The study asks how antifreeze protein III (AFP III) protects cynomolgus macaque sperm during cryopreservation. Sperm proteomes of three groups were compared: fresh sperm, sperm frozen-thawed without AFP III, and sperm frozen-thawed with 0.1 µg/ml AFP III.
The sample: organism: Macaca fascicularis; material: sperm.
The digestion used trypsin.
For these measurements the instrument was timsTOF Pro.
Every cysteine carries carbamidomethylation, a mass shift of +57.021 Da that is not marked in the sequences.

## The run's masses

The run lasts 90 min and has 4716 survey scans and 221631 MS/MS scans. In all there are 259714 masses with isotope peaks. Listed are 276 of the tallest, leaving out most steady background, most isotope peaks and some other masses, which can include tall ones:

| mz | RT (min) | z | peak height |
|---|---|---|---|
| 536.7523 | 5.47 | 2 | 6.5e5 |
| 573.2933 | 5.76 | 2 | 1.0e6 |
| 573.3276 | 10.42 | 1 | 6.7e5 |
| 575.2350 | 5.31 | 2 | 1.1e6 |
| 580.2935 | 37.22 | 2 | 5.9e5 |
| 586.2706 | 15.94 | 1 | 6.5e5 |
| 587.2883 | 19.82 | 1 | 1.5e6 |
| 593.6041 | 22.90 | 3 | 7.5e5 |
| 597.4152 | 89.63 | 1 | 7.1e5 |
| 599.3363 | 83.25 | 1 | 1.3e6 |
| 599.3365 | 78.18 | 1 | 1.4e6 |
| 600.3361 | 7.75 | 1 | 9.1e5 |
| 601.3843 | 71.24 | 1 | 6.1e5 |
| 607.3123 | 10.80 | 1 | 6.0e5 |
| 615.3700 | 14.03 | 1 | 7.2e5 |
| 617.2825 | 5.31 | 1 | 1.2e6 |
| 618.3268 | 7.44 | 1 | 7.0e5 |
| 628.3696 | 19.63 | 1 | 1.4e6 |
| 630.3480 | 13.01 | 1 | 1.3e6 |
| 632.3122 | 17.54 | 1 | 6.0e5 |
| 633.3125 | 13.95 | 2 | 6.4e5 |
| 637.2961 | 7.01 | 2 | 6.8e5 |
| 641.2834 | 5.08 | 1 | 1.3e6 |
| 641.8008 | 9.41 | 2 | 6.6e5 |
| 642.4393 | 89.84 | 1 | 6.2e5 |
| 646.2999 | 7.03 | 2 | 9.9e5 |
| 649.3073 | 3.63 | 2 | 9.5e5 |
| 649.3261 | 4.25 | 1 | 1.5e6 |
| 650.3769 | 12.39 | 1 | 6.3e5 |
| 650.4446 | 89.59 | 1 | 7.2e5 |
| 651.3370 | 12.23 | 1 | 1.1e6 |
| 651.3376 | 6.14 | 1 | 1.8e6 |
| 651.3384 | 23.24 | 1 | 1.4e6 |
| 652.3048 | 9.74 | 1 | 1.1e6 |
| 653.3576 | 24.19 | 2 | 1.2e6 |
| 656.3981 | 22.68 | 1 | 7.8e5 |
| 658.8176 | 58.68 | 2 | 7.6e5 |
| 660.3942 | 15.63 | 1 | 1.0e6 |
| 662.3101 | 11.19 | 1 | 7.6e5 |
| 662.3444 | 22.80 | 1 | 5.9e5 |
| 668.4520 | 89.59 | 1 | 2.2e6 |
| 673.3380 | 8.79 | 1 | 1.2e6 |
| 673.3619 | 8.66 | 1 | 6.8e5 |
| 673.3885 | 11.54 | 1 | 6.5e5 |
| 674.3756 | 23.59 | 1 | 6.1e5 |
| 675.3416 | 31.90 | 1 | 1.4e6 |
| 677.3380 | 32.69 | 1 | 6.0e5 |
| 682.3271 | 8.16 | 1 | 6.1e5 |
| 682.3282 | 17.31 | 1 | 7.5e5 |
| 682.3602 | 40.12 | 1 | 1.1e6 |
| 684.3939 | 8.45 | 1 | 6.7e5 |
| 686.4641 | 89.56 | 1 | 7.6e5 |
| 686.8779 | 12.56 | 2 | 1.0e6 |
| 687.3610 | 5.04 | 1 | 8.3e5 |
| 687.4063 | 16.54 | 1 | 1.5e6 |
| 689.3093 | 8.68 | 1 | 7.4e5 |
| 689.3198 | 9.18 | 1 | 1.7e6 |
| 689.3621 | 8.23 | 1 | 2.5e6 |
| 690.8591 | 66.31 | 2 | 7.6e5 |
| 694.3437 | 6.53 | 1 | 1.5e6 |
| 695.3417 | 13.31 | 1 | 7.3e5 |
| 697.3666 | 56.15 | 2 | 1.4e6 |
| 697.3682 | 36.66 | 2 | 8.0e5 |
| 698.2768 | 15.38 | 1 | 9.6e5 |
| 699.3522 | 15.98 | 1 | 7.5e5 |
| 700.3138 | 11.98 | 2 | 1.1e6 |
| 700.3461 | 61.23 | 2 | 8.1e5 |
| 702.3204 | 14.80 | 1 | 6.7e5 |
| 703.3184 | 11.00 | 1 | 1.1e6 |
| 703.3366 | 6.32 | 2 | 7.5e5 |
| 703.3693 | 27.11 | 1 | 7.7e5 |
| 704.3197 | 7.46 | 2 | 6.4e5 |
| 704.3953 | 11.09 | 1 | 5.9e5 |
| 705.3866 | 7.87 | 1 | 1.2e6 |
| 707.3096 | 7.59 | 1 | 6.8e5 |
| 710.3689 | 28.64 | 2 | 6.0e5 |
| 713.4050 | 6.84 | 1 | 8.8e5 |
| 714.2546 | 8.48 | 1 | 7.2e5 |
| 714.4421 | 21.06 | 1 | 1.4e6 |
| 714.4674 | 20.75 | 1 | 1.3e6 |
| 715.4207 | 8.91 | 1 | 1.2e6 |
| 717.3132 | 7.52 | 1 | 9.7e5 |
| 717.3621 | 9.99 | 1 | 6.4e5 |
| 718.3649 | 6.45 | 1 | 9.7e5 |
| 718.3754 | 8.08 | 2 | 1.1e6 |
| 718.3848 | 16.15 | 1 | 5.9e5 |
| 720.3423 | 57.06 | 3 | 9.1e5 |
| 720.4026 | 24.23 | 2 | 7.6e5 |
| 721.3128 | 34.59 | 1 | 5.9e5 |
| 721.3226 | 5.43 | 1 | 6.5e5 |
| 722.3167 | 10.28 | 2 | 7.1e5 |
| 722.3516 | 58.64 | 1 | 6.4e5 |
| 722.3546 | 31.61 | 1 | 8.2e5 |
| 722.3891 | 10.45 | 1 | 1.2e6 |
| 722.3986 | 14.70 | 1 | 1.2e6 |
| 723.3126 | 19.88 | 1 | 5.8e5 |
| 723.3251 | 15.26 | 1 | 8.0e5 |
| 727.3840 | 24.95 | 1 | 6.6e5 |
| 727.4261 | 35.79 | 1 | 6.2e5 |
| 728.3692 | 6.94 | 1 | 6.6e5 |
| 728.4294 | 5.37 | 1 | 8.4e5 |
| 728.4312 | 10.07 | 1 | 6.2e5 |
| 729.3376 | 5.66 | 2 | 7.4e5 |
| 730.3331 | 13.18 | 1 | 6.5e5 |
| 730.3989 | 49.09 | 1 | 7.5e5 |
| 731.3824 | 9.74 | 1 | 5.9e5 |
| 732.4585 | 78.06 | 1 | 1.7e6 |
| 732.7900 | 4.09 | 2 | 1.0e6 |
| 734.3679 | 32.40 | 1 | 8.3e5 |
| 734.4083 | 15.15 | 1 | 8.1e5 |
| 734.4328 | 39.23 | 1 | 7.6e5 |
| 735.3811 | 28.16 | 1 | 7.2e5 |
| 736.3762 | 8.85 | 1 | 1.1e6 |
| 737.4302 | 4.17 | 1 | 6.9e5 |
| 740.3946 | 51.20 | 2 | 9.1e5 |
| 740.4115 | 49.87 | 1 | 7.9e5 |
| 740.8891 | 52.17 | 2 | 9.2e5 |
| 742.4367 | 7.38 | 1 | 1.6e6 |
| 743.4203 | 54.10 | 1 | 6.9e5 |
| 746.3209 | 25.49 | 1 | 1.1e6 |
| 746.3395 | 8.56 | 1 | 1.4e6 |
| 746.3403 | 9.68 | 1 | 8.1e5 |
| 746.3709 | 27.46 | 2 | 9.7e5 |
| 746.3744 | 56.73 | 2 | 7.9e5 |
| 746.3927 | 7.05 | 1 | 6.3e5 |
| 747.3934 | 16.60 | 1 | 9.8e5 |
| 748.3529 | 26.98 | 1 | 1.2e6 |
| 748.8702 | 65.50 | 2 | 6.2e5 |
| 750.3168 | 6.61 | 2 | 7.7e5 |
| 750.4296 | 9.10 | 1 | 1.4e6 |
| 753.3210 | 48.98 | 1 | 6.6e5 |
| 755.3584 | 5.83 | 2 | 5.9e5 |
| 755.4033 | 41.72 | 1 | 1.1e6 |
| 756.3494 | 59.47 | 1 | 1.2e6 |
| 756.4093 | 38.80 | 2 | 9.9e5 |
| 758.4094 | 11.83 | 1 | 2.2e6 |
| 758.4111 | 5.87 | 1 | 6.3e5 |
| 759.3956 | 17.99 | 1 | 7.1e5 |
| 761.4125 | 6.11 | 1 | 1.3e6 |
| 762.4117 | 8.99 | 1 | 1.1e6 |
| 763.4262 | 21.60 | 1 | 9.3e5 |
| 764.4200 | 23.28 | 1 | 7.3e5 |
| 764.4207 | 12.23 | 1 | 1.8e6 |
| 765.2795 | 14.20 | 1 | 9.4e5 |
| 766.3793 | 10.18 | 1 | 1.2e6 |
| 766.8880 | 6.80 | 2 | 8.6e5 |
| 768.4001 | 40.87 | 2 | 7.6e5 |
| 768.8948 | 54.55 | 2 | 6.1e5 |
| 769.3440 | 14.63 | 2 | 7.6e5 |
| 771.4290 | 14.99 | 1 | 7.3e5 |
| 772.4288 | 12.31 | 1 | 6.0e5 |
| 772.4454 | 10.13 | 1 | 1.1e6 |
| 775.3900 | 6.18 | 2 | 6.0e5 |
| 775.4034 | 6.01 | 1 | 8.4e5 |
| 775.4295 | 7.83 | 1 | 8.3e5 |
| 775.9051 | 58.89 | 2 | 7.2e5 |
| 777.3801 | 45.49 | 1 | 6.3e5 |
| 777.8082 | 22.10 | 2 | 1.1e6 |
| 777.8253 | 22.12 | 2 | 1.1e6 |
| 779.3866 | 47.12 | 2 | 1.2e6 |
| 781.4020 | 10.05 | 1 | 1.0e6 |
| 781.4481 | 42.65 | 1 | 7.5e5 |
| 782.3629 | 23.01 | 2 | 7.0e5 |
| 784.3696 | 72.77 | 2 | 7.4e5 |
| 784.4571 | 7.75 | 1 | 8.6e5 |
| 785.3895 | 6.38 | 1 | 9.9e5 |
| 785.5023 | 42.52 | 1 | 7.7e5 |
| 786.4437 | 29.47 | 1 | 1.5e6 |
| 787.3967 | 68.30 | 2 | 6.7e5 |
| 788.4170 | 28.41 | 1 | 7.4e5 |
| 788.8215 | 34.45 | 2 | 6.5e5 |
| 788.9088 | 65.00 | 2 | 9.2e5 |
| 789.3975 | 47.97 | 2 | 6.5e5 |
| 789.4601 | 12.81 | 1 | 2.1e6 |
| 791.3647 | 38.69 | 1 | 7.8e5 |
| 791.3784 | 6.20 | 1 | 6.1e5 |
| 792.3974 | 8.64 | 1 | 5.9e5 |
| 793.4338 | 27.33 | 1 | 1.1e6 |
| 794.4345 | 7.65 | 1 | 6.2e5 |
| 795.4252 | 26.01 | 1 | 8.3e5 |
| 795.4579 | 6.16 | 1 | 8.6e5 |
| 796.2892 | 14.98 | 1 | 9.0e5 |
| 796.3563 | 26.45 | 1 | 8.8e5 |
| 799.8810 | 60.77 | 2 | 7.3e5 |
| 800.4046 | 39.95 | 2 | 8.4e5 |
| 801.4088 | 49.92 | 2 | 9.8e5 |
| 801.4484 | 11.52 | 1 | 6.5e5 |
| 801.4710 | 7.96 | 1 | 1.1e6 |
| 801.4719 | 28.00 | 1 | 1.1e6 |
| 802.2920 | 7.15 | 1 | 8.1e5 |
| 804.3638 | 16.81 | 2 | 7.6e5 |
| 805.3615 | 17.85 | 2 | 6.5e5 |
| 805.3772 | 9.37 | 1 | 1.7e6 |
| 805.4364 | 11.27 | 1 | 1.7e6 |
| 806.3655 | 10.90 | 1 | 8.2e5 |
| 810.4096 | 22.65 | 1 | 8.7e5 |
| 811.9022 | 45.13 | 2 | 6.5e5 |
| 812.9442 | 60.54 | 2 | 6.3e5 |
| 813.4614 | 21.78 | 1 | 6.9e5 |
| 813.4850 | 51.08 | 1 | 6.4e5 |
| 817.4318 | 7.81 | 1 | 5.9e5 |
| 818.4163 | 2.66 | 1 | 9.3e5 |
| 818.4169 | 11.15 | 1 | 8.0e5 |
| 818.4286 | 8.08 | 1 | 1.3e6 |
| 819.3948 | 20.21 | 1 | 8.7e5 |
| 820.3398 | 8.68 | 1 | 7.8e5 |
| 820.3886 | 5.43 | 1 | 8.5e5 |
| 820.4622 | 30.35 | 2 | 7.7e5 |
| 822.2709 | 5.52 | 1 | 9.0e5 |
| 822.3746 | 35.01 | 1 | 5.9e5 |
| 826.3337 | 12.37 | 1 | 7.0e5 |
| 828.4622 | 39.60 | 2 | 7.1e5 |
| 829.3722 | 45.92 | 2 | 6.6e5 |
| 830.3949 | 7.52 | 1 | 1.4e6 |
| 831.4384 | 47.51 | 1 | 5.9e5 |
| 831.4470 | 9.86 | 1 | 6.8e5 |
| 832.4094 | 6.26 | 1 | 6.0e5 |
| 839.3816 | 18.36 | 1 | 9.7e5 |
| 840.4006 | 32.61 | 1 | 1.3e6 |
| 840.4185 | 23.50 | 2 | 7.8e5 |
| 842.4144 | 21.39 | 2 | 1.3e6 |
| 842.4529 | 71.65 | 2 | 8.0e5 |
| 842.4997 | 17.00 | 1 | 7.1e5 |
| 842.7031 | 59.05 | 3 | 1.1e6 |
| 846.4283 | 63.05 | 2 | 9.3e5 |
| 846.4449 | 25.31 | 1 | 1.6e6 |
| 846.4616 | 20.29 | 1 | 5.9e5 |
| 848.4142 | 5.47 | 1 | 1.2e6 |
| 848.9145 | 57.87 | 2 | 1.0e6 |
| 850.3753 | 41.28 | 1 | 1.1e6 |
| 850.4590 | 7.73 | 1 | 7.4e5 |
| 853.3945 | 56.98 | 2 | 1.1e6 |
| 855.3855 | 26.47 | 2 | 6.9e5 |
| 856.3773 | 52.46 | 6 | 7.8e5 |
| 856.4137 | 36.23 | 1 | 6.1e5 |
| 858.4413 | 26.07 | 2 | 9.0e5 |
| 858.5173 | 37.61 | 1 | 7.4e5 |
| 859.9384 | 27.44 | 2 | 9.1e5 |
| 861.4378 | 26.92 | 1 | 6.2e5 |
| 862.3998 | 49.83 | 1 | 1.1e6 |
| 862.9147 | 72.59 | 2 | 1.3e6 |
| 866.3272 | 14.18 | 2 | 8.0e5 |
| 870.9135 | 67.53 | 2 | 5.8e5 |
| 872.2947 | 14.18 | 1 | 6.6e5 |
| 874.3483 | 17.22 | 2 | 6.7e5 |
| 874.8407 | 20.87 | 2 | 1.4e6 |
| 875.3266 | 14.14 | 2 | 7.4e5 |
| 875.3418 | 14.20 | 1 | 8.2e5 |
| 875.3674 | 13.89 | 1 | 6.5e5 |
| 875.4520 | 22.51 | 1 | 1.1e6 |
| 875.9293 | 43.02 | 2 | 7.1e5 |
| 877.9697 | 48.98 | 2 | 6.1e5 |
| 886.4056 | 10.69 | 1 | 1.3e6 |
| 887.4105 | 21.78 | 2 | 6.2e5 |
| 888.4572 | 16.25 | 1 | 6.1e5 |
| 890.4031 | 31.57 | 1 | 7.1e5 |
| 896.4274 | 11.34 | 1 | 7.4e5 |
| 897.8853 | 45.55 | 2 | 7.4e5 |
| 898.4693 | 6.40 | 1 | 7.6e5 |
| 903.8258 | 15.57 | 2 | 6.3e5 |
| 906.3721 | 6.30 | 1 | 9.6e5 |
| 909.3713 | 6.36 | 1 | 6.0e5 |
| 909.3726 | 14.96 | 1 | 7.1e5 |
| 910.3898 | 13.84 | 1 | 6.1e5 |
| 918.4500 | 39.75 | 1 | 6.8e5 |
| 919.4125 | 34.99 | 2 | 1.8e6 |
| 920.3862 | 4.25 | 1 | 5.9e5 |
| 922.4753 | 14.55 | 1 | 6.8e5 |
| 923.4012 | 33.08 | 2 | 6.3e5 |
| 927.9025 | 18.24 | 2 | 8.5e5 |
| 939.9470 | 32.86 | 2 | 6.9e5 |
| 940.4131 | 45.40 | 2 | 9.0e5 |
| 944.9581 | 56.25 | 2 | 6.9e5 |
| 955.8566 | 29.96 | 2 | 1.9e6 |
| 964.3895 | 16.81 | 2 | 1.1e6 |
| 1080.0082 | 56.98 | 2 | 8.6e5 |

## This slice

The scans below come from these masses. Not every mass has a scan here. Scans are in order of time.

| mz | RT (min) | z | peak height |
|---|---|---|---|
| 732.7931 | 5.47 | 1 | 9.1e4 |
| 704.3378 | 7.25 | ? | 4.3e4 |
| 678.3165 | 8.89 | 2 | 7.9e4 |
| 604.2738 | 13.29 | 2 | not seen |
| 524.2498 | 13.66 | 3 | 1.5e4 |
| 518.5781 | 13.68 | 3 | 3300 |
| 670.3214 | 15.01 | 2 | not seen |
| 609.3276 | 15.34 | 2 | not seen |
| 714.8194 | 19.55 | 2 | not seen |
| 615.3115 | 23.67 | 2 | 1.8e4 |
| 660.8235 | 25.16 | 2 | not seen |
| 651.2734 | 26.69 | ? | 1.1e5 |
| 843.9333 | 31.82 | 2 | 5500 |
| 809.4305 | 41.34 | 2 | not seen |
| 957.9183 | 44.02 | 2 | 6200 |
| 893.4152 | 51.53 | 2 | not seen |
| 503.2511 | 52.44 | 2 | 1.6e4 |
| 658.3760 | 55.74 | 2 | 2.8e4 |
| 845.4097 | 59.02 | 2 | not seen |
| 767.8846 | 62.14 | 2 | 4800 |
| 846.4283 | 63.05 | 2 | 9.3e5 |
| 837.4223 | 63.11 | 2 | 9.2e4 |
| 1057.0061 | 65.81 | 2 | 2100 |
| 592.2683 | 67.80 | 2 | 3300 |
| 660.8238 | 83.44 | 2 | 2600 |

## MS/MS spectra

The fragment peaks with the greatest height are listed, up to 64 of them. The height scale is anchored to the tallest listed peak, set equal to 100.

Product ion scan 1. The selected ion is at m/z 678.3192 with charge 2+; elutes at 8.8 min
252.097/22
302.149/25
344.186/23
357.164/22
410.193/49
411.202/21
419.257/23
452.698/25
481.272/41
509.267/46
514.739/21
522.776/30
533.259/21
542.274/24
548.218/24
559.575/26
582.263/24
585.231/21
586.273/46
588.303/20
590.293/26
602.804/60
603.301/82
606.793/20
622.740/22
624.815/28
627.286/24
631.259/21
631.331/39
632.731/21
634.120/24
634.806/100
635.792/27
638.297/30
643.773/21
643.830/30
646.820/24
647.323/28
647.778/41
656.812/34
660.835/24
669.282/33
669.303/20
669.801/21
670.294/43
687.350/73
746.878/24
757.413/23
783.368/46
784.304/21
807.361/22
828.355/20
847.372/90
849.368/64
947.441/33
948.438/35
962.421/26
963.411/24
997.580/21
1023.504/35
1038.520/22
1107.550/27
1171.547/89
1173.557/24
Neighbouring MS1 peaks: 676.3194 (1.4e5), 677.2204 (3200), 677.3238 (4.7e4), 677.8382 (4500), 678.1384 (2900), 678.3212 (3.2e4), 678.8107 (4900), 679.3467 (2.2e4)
Fragment annotation: 410.19 [b4] | 481.27 [a5] | 509.27 [b5] | 582.26 [PPQVC internal] | 586.27 [y11(2+)] | 590.29 [y6] | 602.80 [y12-CH4SO(2+)] | 603.30 [y12-CH4SO(2+) isotope] | 634.81 [y12(2+)] | 669.30 [b6] | 669.80 [parent-NH3(2+)] | 687.35 [y7] | 847.37 [y8] | 1107.55 [y11-CH4SO] | 1171.55 [y11]
Hits:
* SPPQVCPGPAM[+15.9949]AK - 0.90

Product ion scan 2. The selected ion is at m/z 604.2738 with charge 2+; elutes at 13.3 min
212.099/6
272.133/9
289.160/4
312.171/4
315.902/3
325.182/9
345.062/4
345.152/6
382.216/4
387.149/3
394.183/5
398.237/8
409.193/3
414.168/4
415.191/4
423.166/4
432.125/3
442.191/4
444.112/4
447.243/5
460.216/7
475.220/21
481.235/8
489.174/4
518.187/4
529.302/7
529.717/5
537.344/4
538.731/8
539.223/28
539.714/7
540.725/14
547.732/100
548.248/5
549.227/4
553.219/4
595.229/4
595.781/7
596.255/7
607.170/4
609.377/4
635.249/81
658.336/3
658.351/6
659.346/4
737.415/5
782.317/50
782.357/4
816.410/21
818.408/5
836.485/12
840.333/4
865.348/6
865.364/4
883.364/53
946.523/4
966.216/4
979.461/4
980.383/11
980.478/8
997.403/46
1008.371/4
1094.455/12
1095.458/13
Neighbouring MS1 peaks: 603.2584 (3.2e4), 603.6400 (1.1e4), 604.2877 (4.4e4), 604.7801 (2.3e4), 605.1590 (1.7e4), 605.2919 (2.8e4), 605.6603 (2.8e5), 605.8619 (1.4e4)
Fragment annotation: 212.10 [PN internal] | 272.13 [y2-NH3] | 289.16 [y2] | 325.18 [b3] | 460.22 [PNTF internal] | 475.22 [y4] | 538.73 [y9-H2O(2+)] | 539.22 [y9-NH3(2+)] | 547.73 [y9(2+)] | 635.25 [y5] | 782.32 [y6] | 865.35 [y7-H2O] | 883.36 [y7] | 980.38 [y8-NH3] | 997.40 [y8] | 1094.46 [y9] | 1095.46 [y9 isotope]
Hits:
* LPNTFCGENR - 0.99

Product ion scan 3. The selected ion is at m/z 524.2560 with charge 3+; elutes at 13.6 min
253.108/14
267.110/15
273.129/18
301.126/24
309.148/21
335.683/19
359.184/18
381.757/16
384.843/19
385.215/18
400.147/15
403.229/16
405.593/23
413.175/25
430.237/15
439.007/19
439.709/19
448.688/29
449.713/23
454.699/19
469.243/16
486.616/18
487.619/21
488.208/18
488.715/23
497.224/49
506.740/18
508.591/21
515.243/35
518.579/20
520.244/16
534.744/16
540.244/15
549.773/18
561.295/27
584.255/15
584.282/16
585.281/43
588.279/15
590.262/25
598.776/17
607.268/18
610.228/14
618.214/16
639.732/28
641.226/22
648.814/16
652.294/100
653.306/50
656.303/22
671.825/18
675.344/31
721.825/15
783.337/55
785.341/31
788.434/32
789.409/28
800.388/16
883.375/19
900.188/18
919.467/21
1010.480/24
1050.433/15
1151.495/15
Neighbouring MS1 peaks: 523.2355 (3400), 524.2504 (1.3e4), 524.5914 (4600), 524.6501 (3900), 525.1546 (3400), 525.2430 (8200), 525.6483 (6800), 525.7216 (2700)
Fragment annotation: 439.71 [b7-H2O(2+)] | 497.22 [b8-NH3(2+)] | 515.24 [b4] | 518.58 [parent-NH3(3+)] | 520.24 [y8-NH3(2+)] | 561.30 [y4] | 584.28 [y9-H2O(2+)] | 590.26 [b9-NH3(2+)] | 598.78 [b9(2+)] | 648.81 [y10-NH3(2+)] | 652.29 [b5] | 675.34 [y5] | 721.83 [y11(2+)] | 783.34 [b6] | 788.43 [y6] | 919.47 [y7] | 1010.48 [b8]
Hits:
* KEQEHMINWVEK - 0.99

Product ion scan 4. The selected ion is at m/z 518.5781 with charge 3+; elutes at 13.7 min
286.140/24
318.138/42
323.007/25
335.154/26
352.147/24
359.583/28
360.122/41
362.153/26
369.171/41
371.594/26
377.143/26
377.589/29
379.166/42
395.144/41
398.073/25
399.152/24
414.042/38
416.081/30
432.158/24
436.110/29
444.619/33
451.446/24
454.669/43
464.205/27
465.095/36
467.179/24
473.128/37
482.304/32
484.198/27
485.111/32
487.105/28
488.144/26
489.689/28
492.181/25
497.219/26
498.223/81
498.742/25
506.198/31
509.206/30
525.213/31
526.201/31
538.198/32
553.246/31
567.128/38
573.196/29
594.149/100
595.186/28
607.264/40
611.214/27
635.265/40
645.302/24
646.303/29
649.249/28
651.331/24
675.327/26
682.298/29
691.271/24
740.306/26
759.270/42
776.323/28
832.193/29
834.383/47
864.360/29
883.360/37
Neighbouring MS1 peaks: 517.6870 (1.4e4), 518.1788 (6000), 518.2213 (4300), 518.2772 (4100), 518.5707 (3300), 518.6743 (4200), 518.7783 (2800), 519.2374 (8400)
Fragment annotation: nothing assigned
Hits: no reliable match

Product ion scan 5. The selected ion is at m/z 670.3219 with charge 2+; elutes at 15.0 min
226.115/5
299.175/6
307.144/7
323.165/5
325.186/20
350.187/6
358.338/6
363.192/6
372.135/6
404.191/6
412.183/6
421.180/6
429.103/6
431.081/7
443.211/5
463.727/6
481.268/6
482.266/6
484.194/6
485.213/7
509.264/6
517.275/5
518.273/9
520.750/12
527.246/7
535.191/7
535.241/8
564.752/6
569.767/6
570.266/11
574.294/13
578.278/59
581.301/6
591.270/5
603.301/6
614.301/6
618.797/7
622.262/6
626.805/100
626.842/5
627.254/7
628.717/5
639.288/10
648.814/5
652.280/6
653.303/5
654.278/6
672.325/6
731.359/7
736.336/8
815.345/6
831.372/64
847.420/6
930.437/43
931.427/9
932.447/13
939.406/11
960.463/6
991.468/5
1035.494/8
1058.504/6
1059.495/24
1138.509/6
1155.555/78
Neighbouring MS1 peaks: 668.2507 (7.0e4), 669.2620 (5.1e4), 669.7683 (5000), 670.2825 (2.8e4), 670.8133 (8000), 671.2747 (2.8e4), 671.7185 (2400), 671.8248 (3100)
Compared with scan 1, this peptide measures about 15.99 Da lighter. The peaks in common include scan 1's b5. Shifted by that mass, divided by the ion's charge: that scan's y6 to 574.29, y8 to 831.37, y11 to 1155.56, y11(2+) to 578.28, y12(2+) to 626.81.
Fragment annotation: 226.12 [PQ internal] | 323.17 [PPQ internal] | 325.19 [PQV internal] | 481.27 [a5] | 485.21 [PQVC internal] | 509.26 [b5] | 517.28 [y5] | 569.77 [y11-NH3(2+)] | 574.29 [y6] | 578.28 [y11(2+)] | 626.81 [y12(2+)] | 639.29 [PQVCPG internal] | 652.28 [b6-NH3] | 831.37 [y8] | 930.44 [y9] | 991.47 [b10] | 1058.50 [y10] | 1138.51 [y11-NH3] | 1155.56 [y11]
Hits:
* SPPQVCPGPAMAK - 0.99

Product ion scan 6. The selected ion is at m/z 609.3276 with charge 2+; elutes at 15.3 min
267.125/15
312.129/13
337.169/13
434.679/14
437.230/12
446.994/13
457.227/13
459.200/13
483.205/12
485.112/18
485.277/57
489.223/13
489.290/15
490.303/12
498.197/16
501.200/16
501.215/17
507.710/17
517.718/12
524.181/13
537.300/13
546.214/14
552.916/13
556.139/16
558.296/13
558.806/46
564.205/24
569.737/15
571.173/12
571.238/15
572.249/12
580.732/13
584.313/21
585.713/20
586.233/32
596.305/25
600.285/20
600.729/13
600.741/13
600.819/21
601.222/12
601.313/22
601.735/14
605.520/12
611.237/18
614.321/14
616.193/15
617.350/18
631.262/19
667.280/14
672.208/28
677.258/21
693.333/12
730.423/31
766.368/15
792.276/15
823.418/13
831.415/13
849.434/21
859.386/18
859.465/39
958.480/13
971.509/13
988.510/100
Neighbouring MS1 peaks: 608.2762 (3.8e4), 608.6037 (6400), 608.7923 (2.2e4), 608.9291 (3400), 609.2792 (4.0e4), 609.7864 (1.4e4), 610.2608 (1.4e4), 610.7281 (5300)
Fragment annotation: 501.22 [EELE internal] | 558.81 [y9(2+)] | 600.82 [parent-NH3(2+)] | 601.31 [b5] | 617.35 [y5] | 730.42 [y6] | 859.39 [b7] | 859.47 [y7] | 958.48 [b8] | 988.51 [y8]
Hits:
* TKEELEEVIK - 0.99

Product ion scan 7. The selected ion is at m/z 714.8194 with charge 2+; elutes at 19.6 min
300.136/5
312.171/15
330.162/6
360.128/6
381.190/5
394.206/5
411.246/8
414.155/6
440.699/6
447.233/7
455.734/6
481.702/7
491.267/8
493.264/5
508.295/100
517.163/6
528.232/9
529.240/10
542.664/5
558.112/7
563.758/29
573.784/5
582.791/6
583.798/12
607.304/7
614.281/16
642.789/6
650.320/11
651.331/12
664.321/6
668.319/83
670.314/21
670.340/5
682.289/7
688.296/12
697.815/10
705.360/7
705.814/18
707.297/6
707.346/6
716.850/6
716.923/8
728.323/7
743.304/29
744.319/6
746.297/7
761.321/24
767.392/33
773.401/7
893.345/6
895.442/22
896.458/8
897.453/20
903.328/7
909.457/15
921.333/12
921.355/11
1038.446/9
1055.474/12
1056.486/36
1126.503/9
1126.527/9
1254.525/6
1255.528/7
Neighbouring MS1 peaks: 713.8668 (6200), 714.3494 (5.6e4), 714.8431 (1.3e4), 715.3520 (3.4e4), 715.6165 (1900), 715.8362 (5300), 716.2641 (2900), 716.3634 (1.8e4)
Fragment annotation: 312.17 [y2] | 360.13 [ACQ internal] | 411.25 [y3] | 491.27 [y4-NH3] | 508.30 [y4] | 563.76 [y9(2+)] | 614.28 [y10(2+)] | 642.79 [y11(2+)] | 668.32 [y5] | 705.81 [parent-H2O(2+)] | 743.30 [b8-H2O] | 761.32 [b8] | 767.39 [y6] | 895.44 [y7] | 903.33 [b9-H2O] | 921.36 [b9] | 1038.45 [y8-NH3] | 1055.47 [y8] | 1126.53 [y9] | 1254.53 [b12] | 1255.53 [b12 isotope]
Hits:
* GSGTACQVCPVHR - 0.99

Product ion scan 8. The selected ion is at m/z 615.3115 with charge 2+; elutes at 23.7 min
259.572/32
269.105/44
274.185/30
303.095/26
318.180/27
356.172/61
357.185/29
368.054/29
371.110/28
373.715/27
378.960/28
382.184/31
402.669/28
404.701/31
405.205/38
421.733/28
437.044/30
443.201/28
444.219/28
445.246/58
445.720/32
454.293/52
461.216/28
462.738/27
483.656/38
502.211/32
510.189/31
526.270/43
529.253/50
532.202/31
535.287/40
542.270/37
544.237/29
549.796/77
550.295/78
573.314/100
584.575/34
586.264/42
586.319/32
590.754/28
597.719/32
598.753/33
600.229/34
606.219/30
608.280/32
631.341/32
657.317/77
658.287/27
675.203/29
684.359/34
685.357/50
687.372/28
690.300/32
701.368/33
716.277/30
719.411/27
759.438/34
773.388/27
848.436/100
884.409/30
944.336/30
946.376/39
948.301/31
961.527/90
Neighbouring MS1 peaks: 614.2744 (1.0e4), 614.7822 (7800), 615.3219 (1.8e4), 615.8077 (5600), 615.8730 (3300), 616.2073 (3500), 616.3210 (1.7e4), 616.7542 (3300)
Fragment annotation: 269.11 [b2] | 382.18 [b3] | 526.27 [HIFQ internal] | 529.25 [b4] | 542.27 [b9(2+)] | 549.80 [y9(2+)] | 550.30 [y9(2+) isotope] | 573.31 [y5] | 657.32 [b5] | 684.36 [y6-NH3] | 701.37 [y6] | 848.44 [y7] | 961.53 [y8]
Hits:
* MHIFQPEISK - 0.99

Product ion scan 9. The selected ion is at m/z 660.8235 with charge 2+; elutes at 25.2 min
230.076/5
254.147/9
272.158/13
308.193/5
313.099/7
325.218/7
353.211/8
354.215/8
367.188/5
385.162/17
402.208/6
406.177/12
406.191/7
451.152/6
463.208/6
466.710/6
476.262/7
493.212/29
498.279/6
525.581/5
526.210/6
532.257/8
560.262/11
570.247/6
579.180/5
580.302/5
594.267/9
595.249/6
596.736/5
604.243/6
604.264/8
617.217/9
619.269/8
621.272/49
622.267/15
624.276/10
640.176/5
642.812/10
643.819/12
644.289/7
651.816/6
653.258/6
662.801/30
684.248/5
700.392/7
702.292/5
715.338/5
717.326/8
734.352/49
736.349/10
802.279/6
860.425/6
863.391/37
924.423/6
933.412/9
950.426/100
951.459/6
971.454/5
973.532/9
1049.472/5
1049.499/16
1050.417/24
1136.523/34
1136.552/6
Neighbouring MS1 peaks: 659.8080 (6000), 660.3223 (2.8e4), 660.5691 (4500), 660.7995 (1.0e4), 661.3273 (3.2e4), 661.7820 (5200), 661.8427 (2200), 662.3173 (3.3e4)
Fragment annotation: 254.15 [b3-H2O] | 272.16 [b3] | 353.21 [b4-H2O] | 406.19 [y3] | 466.71 [y8-H2O(2+)] | 493.21 [y4] | 560.26 [y10-NH3(2+)] | 604.24 [y5-NH3] | 621.27 [y5] | 651.82 [parent-H2O(2+)] | 700.39 [b7] | 717.33 [y6-NH3] | 734.35 [y6] | 863.39 [y7] | 933.41 [y8-NH3] | 950.43 [y8] | 1049.50 [y9] | 1136.52 [y10]
Hits:
* ALSVSELQSACR - 0.99

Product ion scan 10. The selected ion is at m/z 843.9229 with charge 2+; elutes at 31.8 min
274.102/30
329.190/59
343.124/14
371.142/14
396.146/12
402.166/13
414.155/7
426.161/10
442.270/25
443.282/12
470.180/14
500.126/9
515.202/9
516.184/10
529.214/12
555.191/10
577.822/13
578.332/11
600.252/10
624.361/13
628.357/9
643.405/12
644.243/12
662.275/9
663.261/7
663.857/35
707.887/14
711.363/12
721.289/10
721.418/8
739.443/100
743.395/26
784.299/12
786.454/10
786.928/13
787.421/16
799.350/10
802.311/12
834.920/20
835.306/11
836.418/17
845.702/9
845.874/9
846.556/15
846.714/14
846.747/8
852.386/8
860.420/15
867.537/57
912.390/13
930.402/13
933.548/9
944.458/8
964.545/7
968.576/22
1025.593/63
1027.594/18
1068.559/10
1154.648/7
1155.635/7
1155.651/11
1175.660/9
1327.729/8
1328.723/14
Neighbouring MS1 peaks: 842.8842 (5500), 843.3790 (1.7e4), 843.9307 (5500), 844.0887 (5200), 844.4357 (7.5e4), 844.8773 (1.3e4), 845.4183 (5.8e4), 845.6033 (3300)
Fragment annotation: 274.10 [b3] | 329.19 [y3] | 343.12 [b4-H2O] | 414.16 [b5-H2O] | 442.27 [y4] | 515.20 [b6-H2O] | 577.82 [y11(2+)] | 628.36 [y12(2+)] | 644.24 [b7-H2O] | 662.28 [b7] | 739.44 [y7] | 802.31 [b9-H2O] | 834.92 [parent-H2O(2+)] | 867.54 [y8] | 930.40 [b10-H2O] | 968.58 [y9] | 1025.59 [y10] | 1154.65 [y11]
Hits:
* DSASATEGTKPSLLPGR - 0.99

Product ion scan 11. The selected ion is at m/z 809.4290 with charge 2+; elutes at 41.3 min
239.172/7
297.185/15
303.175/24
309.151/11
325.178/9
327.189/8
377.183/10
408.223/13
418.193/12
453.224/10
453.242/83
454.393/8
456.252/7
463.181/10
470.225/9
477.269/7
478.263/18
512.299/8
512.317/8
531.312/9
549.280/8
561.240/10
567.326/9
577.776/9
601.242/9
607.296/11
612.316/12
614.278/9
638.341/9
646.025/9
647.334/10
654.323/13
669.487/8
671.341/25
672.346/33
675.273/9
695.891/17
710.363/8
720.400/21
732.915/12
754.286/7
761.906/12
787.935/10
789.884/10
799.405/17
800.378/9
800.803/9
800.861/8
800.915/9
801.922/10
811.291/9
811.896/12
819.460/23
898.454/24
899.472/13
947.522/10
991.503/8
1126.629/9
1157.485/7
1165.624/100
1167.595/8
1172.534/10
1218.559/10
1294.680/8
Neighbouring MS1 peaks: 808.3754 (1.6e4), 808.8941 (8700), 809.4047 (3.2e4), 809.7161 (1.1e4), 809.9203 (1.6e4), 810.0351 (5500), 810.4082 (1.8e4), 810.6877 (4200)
Fragment annotation: 303.18 [y2] | 453.24 [b5] | 638.34 [y12-H2O(2+)] | 671.34 [y6] | 720.40 [b8] | 799.41 [y7] | 800.92 [parent-NH3(2+)] | 819.46 [b9] | 947.52 [b10] | 1165.62 [y11]
Hits:
* PGAVQPGLVQPGVDQR - 0.90

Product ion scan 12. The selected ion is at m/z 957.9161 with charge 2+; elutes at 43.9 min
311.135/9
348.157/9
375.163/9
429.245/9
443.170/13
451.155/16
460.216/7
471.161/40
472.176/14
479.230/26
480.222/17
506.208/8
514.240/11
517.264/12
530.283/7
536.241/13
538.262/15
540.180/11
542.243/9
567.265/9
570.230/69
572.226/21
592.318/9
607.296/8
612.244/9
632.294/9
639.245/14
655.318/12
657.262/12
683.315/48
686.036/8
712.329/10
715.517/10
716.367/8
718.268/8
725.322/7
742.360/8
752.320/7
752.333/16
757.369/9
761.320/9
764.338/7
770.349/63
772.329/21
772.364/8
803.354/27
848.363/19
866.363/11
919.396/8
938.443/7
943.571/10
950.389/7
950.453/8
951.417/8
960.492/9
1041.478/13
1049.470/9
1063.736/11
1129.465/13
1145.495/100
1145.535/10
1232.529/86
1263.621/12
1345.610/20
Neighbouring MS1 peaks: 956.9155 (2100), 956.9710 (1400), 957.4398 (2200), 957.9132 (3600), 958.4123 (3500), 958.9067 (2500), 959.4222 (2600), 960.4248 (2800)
Fragment annotation: 311.14 [b2] | 443.17 [a3] | 460.22 [CVLS internal] | 471.16 [b3] | 517.26 [y4] | 570.23 [b4] | 632.29 [y5] | 655.32 [a5] | 683.32 [b5] | 752.33 [b6-H2O] | 761.32 [y6] | 770.35 [b6] | 848.36 [y7] | 919.40 [y8] | 1049.47 [b9-H2O] | 1145.50 [y10] | 1232.53 [y11] | 1345.61 [y12]
Hits:
* FYCVLSPEASEDDLNR - 0.99

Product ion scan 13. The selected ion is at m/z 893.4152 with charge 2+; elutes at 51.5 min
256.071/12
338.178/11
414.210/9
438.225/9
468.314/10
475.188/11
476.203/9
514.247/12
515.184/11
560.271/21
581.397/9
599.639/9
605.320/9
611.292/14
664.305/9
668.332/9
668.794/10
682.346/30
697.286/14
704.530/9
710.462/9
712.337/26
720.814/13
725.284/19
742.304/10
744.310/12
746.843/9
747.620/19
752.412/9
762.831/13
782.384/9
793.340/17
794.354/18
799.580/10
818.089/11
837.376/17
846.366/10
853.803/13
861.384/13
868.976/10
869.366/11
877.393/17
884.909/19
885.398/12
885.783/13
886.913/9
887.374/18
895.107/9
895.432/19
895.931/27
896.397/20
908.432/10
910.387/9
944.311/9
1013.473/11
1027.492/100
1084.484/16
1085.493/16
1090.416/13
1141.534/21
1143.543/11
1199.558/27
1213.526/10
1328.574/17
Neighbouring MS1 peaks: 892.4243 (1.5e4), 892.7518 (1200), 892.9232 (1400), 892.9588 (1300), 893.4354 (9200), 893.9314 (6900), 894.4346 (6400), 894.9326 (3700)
Fragment annotation: 338.18 [y2] | 475.19 [SSNW internal] | 514.25 [y8(2+)] | 611.29 [y4] | 712.34 [y5] | 742.30 [b7-NH3] | 884.91 [parent-NH3(2+)] | 910.39 [b9-NH3] | 1027.49 [y8] | 1141.53 [y9]
Hits:
* ISSNWGNPAFTCLYR - 0.90

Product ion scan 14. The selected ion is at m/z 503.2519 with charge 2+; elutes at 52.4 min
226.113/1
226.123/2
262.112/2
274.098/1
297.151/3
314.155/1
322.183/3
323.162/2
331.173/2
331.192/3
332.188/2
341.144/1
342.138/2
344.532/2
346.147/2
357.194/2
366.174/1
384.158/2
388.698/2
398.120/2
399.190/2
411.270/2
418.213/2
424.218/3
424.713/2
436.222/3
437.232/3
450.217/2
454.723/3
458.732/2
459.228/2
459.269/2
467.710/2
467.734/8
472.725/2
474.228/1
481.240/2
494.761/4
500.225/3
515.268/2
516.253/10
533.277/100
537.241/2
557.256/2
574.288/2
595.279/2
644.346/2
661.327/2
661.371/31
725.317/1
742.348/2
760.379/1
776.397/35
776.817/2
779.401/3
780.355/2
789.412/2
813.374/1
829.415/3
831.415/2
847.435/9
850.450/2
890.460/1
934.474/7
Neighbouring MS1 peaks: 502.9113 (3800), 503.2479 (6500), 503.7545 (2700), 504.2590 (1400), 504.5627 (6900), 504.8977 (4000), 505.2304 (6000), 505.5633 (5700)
Fragment annotation: 322.18 [y2] | 331.19 [y5(2+)] | 388.70 [y6(2+)] | 418.21 [y3-H2O] | 424.22 [y7(2+)] | 436.22 [y3] | 458.73 [y8-H2O(2+)] | 459.23 [y8-NH3(2+)] | 467.73 [y8(2+)] | 515.27 [y4-H2O] | 516.25 [y4-NH3] | 533.28 [y4] | 644.35 [y5-NH3] | 661.37 [y5] | 776.40 [y6] | 813.37 [b8-H2O] | 829.42 [y7-H2O] | 847.44 [y7] | 934.47 [y8]
Hits:
* ASADKPNFR - 0.99

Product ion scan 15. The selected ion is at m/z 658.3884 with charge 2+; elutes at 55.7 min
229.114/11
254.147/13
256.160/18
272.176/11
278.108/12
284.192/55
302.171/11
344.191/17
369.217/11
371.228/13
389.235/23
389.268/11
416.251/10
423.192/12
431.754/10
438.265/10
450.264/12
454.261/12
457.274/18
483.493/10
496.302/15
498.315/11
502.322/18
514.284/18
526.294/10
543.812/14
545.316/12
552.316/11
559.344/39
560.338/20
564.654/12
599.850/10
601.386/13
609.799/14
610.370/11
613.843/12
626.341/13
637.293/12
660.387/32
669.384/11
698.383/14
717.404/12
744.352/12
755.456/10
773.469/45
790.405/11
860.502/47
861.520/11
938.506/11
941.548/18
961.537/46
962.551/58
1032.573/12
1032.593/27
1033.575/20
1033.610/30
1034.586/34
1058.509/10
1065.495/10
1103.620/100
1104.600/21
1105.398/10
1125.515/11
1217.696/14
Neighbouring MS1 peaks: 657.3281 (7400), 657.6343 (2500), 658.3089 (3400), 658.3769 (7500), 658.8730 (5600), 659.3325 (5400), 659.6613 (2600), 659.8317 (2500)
Fragment annotation: 284.19 [b3] | 302.17 [TSL internal] | 371.23 [y3-H2O] | 389.24 [y3] | 438.27 [b5-H2O] | 502.32 [y4] | 543.81 [y11-NH3(2+)] | 552.32 [y11(2+)] | 559.34 [y5] | 599.85 [y12-H2O(2+)] | 660.39 [y6] | 755.46 [y7-H2O] | 773.47 [y7] | 860.50 [y8] | 961.54 [y9] | 1032.59 [y10] | 1103.62 [y11]
Hits:
* VLAATSLTGLLEK - 0.99

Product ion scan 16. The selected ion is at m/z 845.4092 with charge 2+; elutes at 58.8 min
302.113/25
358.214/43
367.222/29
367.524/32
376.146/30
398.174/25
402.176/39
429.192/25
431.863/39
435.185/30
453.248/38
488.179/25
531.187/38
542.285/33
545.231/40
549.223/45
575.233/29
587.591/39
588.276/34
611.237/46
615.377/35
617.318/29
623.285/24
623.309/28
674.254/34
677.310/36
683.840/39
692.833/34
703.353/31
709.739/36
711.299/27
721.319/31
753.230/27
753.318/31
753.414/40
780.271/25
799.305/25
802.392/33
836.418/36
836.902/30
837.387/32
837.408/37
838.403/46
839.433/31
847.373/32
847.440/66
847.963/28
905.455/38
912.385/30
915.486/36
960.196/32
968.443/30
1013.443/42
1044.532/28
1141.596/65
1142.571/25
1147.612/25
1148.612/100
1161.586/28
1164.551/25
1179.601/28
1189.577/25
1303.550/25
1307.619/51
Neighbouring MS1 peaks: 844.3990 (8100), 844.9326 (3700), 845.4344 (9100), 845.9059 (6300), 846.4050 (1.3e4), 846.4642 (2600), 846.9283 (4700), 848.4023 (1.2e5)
Fragment annotation: 435.19 [b4] | 549.22 [b5] | 615.38 [y5] | 683.84 [y11-H2O(2+)] | 692.83 [y11(2+)] | 836.42 [parent-H2O(2+)] | 836.90 [parent-NH3(2+)] | 837.41 [parent-NH3(2+) isotope] | 912.39 [b8] | 915.49 [y7] | 1044.53 [y8] | 1141.60 [y9] | 1303.55 [b11]
Hits:
* SFAENPEHYIDIVR - 0.99

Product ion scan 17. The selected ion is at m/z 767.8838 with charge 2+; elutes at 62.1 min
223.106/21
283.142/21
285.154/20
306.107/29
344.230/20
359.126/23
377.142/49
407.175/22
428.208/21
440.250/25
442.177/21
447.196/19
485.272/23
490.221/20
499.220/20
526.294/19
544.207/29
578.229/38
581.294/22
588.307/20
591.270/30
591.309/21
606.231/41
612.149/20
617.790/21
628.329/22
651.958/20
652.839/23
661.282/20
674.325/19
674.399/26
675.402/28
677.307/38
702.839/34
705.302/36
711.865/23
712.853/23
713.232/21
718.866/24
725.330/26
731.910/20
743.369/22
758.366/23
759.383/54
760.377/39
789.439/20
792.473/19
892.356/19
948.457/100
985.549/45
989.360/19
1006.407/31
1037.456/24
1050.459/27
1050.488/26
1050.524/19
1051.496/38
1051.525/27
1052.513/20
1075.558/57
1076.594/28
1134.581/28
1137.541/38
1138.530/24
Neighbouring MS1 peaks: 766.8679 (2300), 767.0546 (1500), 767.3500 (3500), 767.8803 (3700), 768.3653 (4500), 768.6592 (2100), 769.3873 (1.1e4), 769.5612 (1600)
Fragment annotation: 485.27 [b5] | 617.79 [y11-NH3(2+)] | 674.33 [y12-NH3(2+)] | 674.40 [y6] | 702.84 [y13-NH3(2+)] | 759.38 [parent-NH3(2+)] | 789.44 [y7] | 1050.52 [y9] | 1137.54 [y10]
Hits:
* LGLNSTCDDSILVK - 0.65
* another sequence or form - 0.35

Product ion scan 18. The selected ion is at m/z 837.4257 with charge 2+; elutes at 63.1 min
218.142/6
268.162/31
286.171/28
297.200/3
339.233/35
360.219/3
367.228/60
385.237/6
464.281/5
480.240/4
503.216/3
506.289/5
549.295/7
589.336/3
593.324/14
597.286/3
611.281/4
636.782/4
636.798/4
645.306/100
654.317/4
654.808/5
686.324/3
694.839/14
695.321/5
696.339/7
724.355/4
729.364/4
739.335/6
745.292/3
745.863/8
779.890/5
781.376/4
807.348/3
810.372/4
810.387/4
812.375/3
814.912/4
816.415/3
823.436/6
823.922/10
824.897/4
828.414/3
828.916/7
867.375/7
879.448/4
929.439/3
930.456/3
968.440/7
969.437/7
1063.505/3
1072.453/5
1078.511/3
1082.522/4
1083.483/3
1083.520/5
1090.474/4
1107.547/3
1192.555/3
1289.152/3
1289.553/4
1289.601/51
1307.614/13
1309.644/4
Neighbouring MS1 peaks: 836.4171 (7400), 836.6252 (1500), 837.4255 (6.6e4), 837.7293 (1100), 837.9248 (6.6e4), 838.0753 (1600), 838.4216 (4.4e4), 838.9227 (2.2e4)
Fragment annotation: 268.16 [b3-H2O] | 286.17 [b3] | 367.23 [b4-H2O] | 385.24 [b4] | 464.28 [b5-H2O] | 480.24 [y4] | 593.32 [b6] | 611.28 [y5] | 636.80 [y11-NH3(2+)] | 645.31 [y11(2+)] | 686.32 [y12-NH3(2+)] | 694.84 [y12(2+)] | 739.34 [y6] | 828.41 [parent-H2O(2+)] | 828.92 [parent-NH3(2+)] | 968.44 [y8] | 969.44 [y8 isotope] | 1063.51 [y9-H2O] | 1192.56 [y10] | 1289.60 [y11]
Hits:
* ALTVPE[-18.0106]LTQQMFDAK - 0.85
* another sequence or form - 0.15

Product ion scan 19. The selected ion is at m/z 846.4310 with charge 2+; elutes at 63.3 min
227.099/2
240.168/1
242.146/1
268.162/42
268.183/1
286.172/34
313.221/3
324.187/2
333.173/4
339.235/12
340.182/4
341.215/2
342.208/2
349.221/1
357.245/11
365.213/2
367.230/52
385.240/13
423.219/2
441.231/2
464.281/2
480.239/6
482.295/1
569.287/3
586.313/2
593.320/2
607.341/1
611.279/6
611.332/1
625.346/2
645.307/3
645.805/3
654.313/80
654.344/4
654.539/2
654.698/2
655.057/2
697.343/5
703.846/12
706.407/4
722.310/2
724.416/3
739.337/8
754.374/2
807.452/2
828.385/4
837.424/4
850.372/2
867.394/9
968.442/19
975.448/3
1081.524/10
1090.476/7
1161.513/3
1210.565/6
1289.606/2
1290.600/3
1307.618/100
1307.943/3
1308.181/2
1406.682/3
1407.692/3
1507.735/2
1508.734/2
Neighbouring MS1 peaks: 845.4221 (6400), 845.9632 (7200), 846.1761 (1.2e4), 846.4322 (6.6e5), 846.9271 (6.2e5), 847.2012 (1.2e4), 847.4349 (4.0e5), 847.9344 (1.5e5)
Compared with scan 18, this peptide measures about 18.01 Da heavier. The peaks in common include scan 18's b3, b4, y4, y5, y6 and y8. Moved by the same mass, divided by the ion's charge: that scan's b6 to 611.33, y10 to 1210.57, y11 to 1307.62, y11(2+) to 654.31, y12(2+) to 703.85.
Fragment annotation: 227.10 [PE internal] | 268.16 [b3-H2O] | 286.17 [b3] | 333.17 [y3] | 340.18 [PEL internal] | 357.25 [a4] | 367.23 [b4-H2O] | 385.24 [b4] | 441.23 [PELT internal] | 464.28 [b5-H2O] | 480.24 [y4] | 482.30 [b5] | 569.29 [PELTQ internal] | 593.32 [b6-H2O] | 611.28 [y5] | 611.33 [b6] | 645.31 [y11-H2O(2+)] | 645.81 [y11-NH3(2+)] | 654.31 [y11(2+)] | 697.34 [PELTQQ internal] | 703.85 [y12(2+)] | 706.41 [b7-H2O] | 722.31 [y6-NH3] | 724.42 [b7] | 739.34 [y6] | 754.37 [y13(2+)] | 807.45 [b8-H2O] | 837.42 [parent-H2O(2+)] | 850.37 [y7-NH3] | 867.39 [y7] | 968.44 [y8] | 1081.52 [y9] | 1210.57 [y10] | 1289.61 [y11-H2O] | 1290.60 [y11-NH3] | 1307.62 [y11] | 1406.68 [y12] | 1407.69 [y12 isotope] | 1507.74 [y13] | 1508.73 [y13 isotope]
Hits:
* ALTVPELTQQMFDAK - 0.99

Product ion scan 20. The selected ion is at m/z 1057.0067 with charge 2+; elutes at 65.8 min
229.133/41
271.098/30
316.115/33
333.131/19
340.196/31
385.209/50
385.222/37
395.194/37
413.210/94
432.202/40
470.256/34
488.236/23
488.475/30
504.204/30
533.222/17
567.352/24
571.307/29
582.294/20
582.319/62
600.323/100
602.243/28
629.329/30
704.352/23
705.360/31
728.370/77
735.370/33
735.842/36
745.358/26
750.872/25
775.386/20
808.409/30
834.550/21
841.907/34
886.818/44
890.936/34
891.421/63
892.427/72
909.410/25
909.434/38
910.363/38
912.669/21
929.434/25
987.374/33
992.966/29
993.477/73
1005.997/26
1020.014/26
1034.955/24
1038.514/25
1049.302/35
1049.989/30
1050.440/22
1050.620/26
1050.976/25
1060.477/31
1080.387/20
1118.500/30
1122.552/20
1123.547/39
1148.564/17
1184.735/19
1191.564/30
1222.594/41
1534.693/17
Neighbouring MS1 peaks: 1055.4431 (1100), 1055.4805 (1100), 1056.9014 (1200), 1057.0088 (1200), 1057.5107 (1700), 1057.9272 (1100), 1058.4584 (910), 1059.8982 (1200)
Fragment annotation: 316.12 [y3-NH3] | 333.13 [y3] | 395.19 [b6-H2O] | 413.21 [b6] | 432.20 [y4] | 728.37 [b9] | 891.42 [b10] | 892.43 [b10 isotope] | 1222.59 [y12]
Hits:
* AGGAGVPAFYTPTGYGTLVQEG - 0.60
* another sequence or form - 0.40

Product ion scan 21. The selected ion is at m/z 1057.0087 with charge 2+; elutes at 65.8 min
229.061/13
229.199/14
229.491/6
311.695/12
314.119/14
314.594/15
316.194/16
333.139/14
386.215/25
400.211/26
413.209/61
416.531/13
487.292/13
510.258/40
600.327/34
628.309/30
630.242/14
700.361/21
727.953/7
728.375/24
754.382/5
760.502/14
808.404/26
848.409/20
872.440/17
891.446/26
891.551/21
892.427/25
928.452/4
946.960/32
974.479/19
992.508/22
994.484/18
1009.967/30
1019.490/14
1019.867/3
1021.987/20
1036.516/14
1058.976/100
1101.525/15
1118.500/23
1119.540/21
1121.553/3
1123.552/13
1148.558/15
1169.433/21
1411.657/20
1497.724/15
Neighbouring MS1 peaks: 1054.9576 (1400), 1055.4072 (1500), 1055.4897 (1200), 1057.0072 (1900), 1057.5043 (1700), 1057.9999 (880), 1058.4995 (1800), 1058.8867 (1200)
Fragment annotation: 333.14 [y3] | 413.21 [b6] | 510.26 [b7] | 728.38 [b9] | 848.41 [y8-H2O] | 891.45 [b10] | 974.48 [b11-H2O] | 1121.55 [y11]
Hits:
* AGGAGVPAFYTPTGYGTLVQEG - 0.75
* another sequence or form - 0.25

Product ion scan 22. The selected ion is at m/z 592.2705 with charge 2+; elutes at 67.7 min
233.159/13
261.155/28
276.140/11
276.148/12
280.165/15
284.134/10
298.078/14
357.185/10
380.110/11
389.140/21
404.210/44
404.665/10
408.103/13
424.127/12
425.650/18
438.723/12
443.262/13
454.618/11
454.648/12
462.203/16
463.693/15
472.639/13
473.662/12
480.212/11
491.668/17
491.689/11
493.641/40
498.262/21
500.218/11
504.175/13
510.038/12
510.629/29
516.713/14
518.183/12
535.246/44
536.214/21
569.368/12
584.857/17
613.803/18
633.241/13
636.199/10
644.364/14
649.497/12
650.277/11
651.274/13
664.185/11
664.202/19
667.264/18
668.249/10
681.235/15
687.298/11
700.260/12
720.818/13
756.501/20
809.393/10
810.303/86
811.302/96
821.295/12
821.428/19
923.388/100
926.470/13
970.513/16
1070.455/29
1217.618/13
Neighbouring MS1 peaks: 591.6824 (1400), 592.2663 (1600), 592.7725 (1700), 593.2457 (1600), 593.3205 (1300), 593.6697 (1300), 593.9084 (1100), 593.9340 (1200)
Fragment annotation: 233.16 [a2] | 261.16 [b2] | 276.15 [y2] | 404.21 [y3] | 462.20 [y7(2+)] | 535.25 [y4] | 536.21 [FLCD internal] | 633.24 [y5-NH3] | 650.28 [y5] | 810.30 [y6] | 923.39 [y7] | 1070.46 [y8]
Hits:
* LFLCDMQEK - 0.99

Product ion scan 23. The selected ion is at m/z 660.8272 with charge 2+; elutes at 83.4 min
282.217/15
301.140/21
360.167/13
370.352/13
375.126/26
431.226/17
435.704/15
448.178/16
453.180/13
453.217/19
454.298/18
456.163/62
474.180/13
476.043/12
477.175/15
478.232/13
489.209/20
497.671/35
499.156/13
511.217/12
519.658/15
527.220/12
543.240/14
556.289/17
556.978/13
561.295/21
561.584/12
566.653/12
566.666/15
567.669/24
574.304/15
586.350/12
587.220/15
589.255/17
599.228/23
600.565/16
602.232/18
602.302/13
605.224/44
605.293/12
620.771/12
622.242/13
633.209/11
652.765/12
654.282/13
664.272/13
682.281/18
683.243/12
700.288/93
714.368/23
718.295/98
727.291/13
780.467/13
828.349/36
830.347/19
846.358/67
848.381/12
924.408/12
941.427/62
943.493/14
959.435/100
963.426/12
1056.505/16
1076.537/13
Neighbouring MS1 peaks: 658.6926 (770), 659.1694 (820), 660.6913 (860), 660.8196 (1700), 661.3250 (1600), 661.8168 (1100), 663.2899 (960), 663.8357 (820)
Fragment annotation: 454.30 [QLLV internal] | 456.16 [b4-H2O] | 474.18 [b4] | 587.22 [b5-H2O] | 605.22 [b5] | 700.29 [b6-H2O] | 718.30 [b6] | 828.35 [b7-H2O] | 846.36 [b7] | 941.43 [b8-H2O] | 959.44 [b8]
Hits:
* ETQDMLQLLVM - 0.98

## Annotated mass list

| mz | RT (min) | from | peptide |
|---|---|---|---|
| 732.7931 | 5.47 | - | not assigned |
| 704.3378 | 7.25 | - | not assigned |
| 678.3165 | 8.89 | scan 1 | SPPQVCPGPAM[+15.9949]AK |
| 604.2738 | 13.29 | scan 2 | LPNTFCGENR |
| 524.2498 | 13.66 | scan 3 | KEQEHMINWVEK |
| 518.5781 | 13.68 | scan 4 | not assigned |
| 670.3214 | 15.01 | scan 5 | SPPQVCPGPAMAK |
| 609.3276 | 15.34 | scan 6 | TKEELEEVIK |
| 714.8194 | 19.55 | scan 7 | GSGTACQVCPVHR |
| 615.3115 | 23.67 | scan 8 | MHIFQPEISK |
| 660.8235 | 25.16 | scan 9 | ALSVSELQSACR |
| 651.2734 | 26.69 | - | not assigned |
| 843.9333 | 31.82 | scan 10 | DSASATEGTKPSLLPGR |
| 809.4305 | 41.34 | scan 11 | PGAVQPGLVQPGVDQR |
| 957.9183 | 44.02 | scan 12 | FYCVLSPEASEDDLNR |
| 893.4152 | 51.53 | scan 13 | ISSNWGNPAFTCLYR |
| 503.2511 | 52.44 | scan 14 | ASADKPNFR |
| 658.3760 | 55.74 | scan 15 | VLAATSLTGLLEK |
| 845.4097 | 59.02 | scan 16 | SFAENPEHYIDIVR |
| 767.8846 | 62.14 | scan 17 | LGLNSTCDDSILVK (uncertain) |
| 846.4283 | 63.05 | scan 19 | ALTVPELTQQMFDAK |
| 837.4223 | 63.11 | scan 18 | ALTVPE[-18.0106]LTQQMFDAK |
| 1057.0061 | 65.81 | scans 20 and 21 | AGGAGVPAFYTPTGYGTLVQEG (uncertain) |
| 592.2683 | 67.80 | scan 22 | LFLCDMQEK |
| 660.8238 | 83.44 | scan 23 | ETQDMLQLLVM |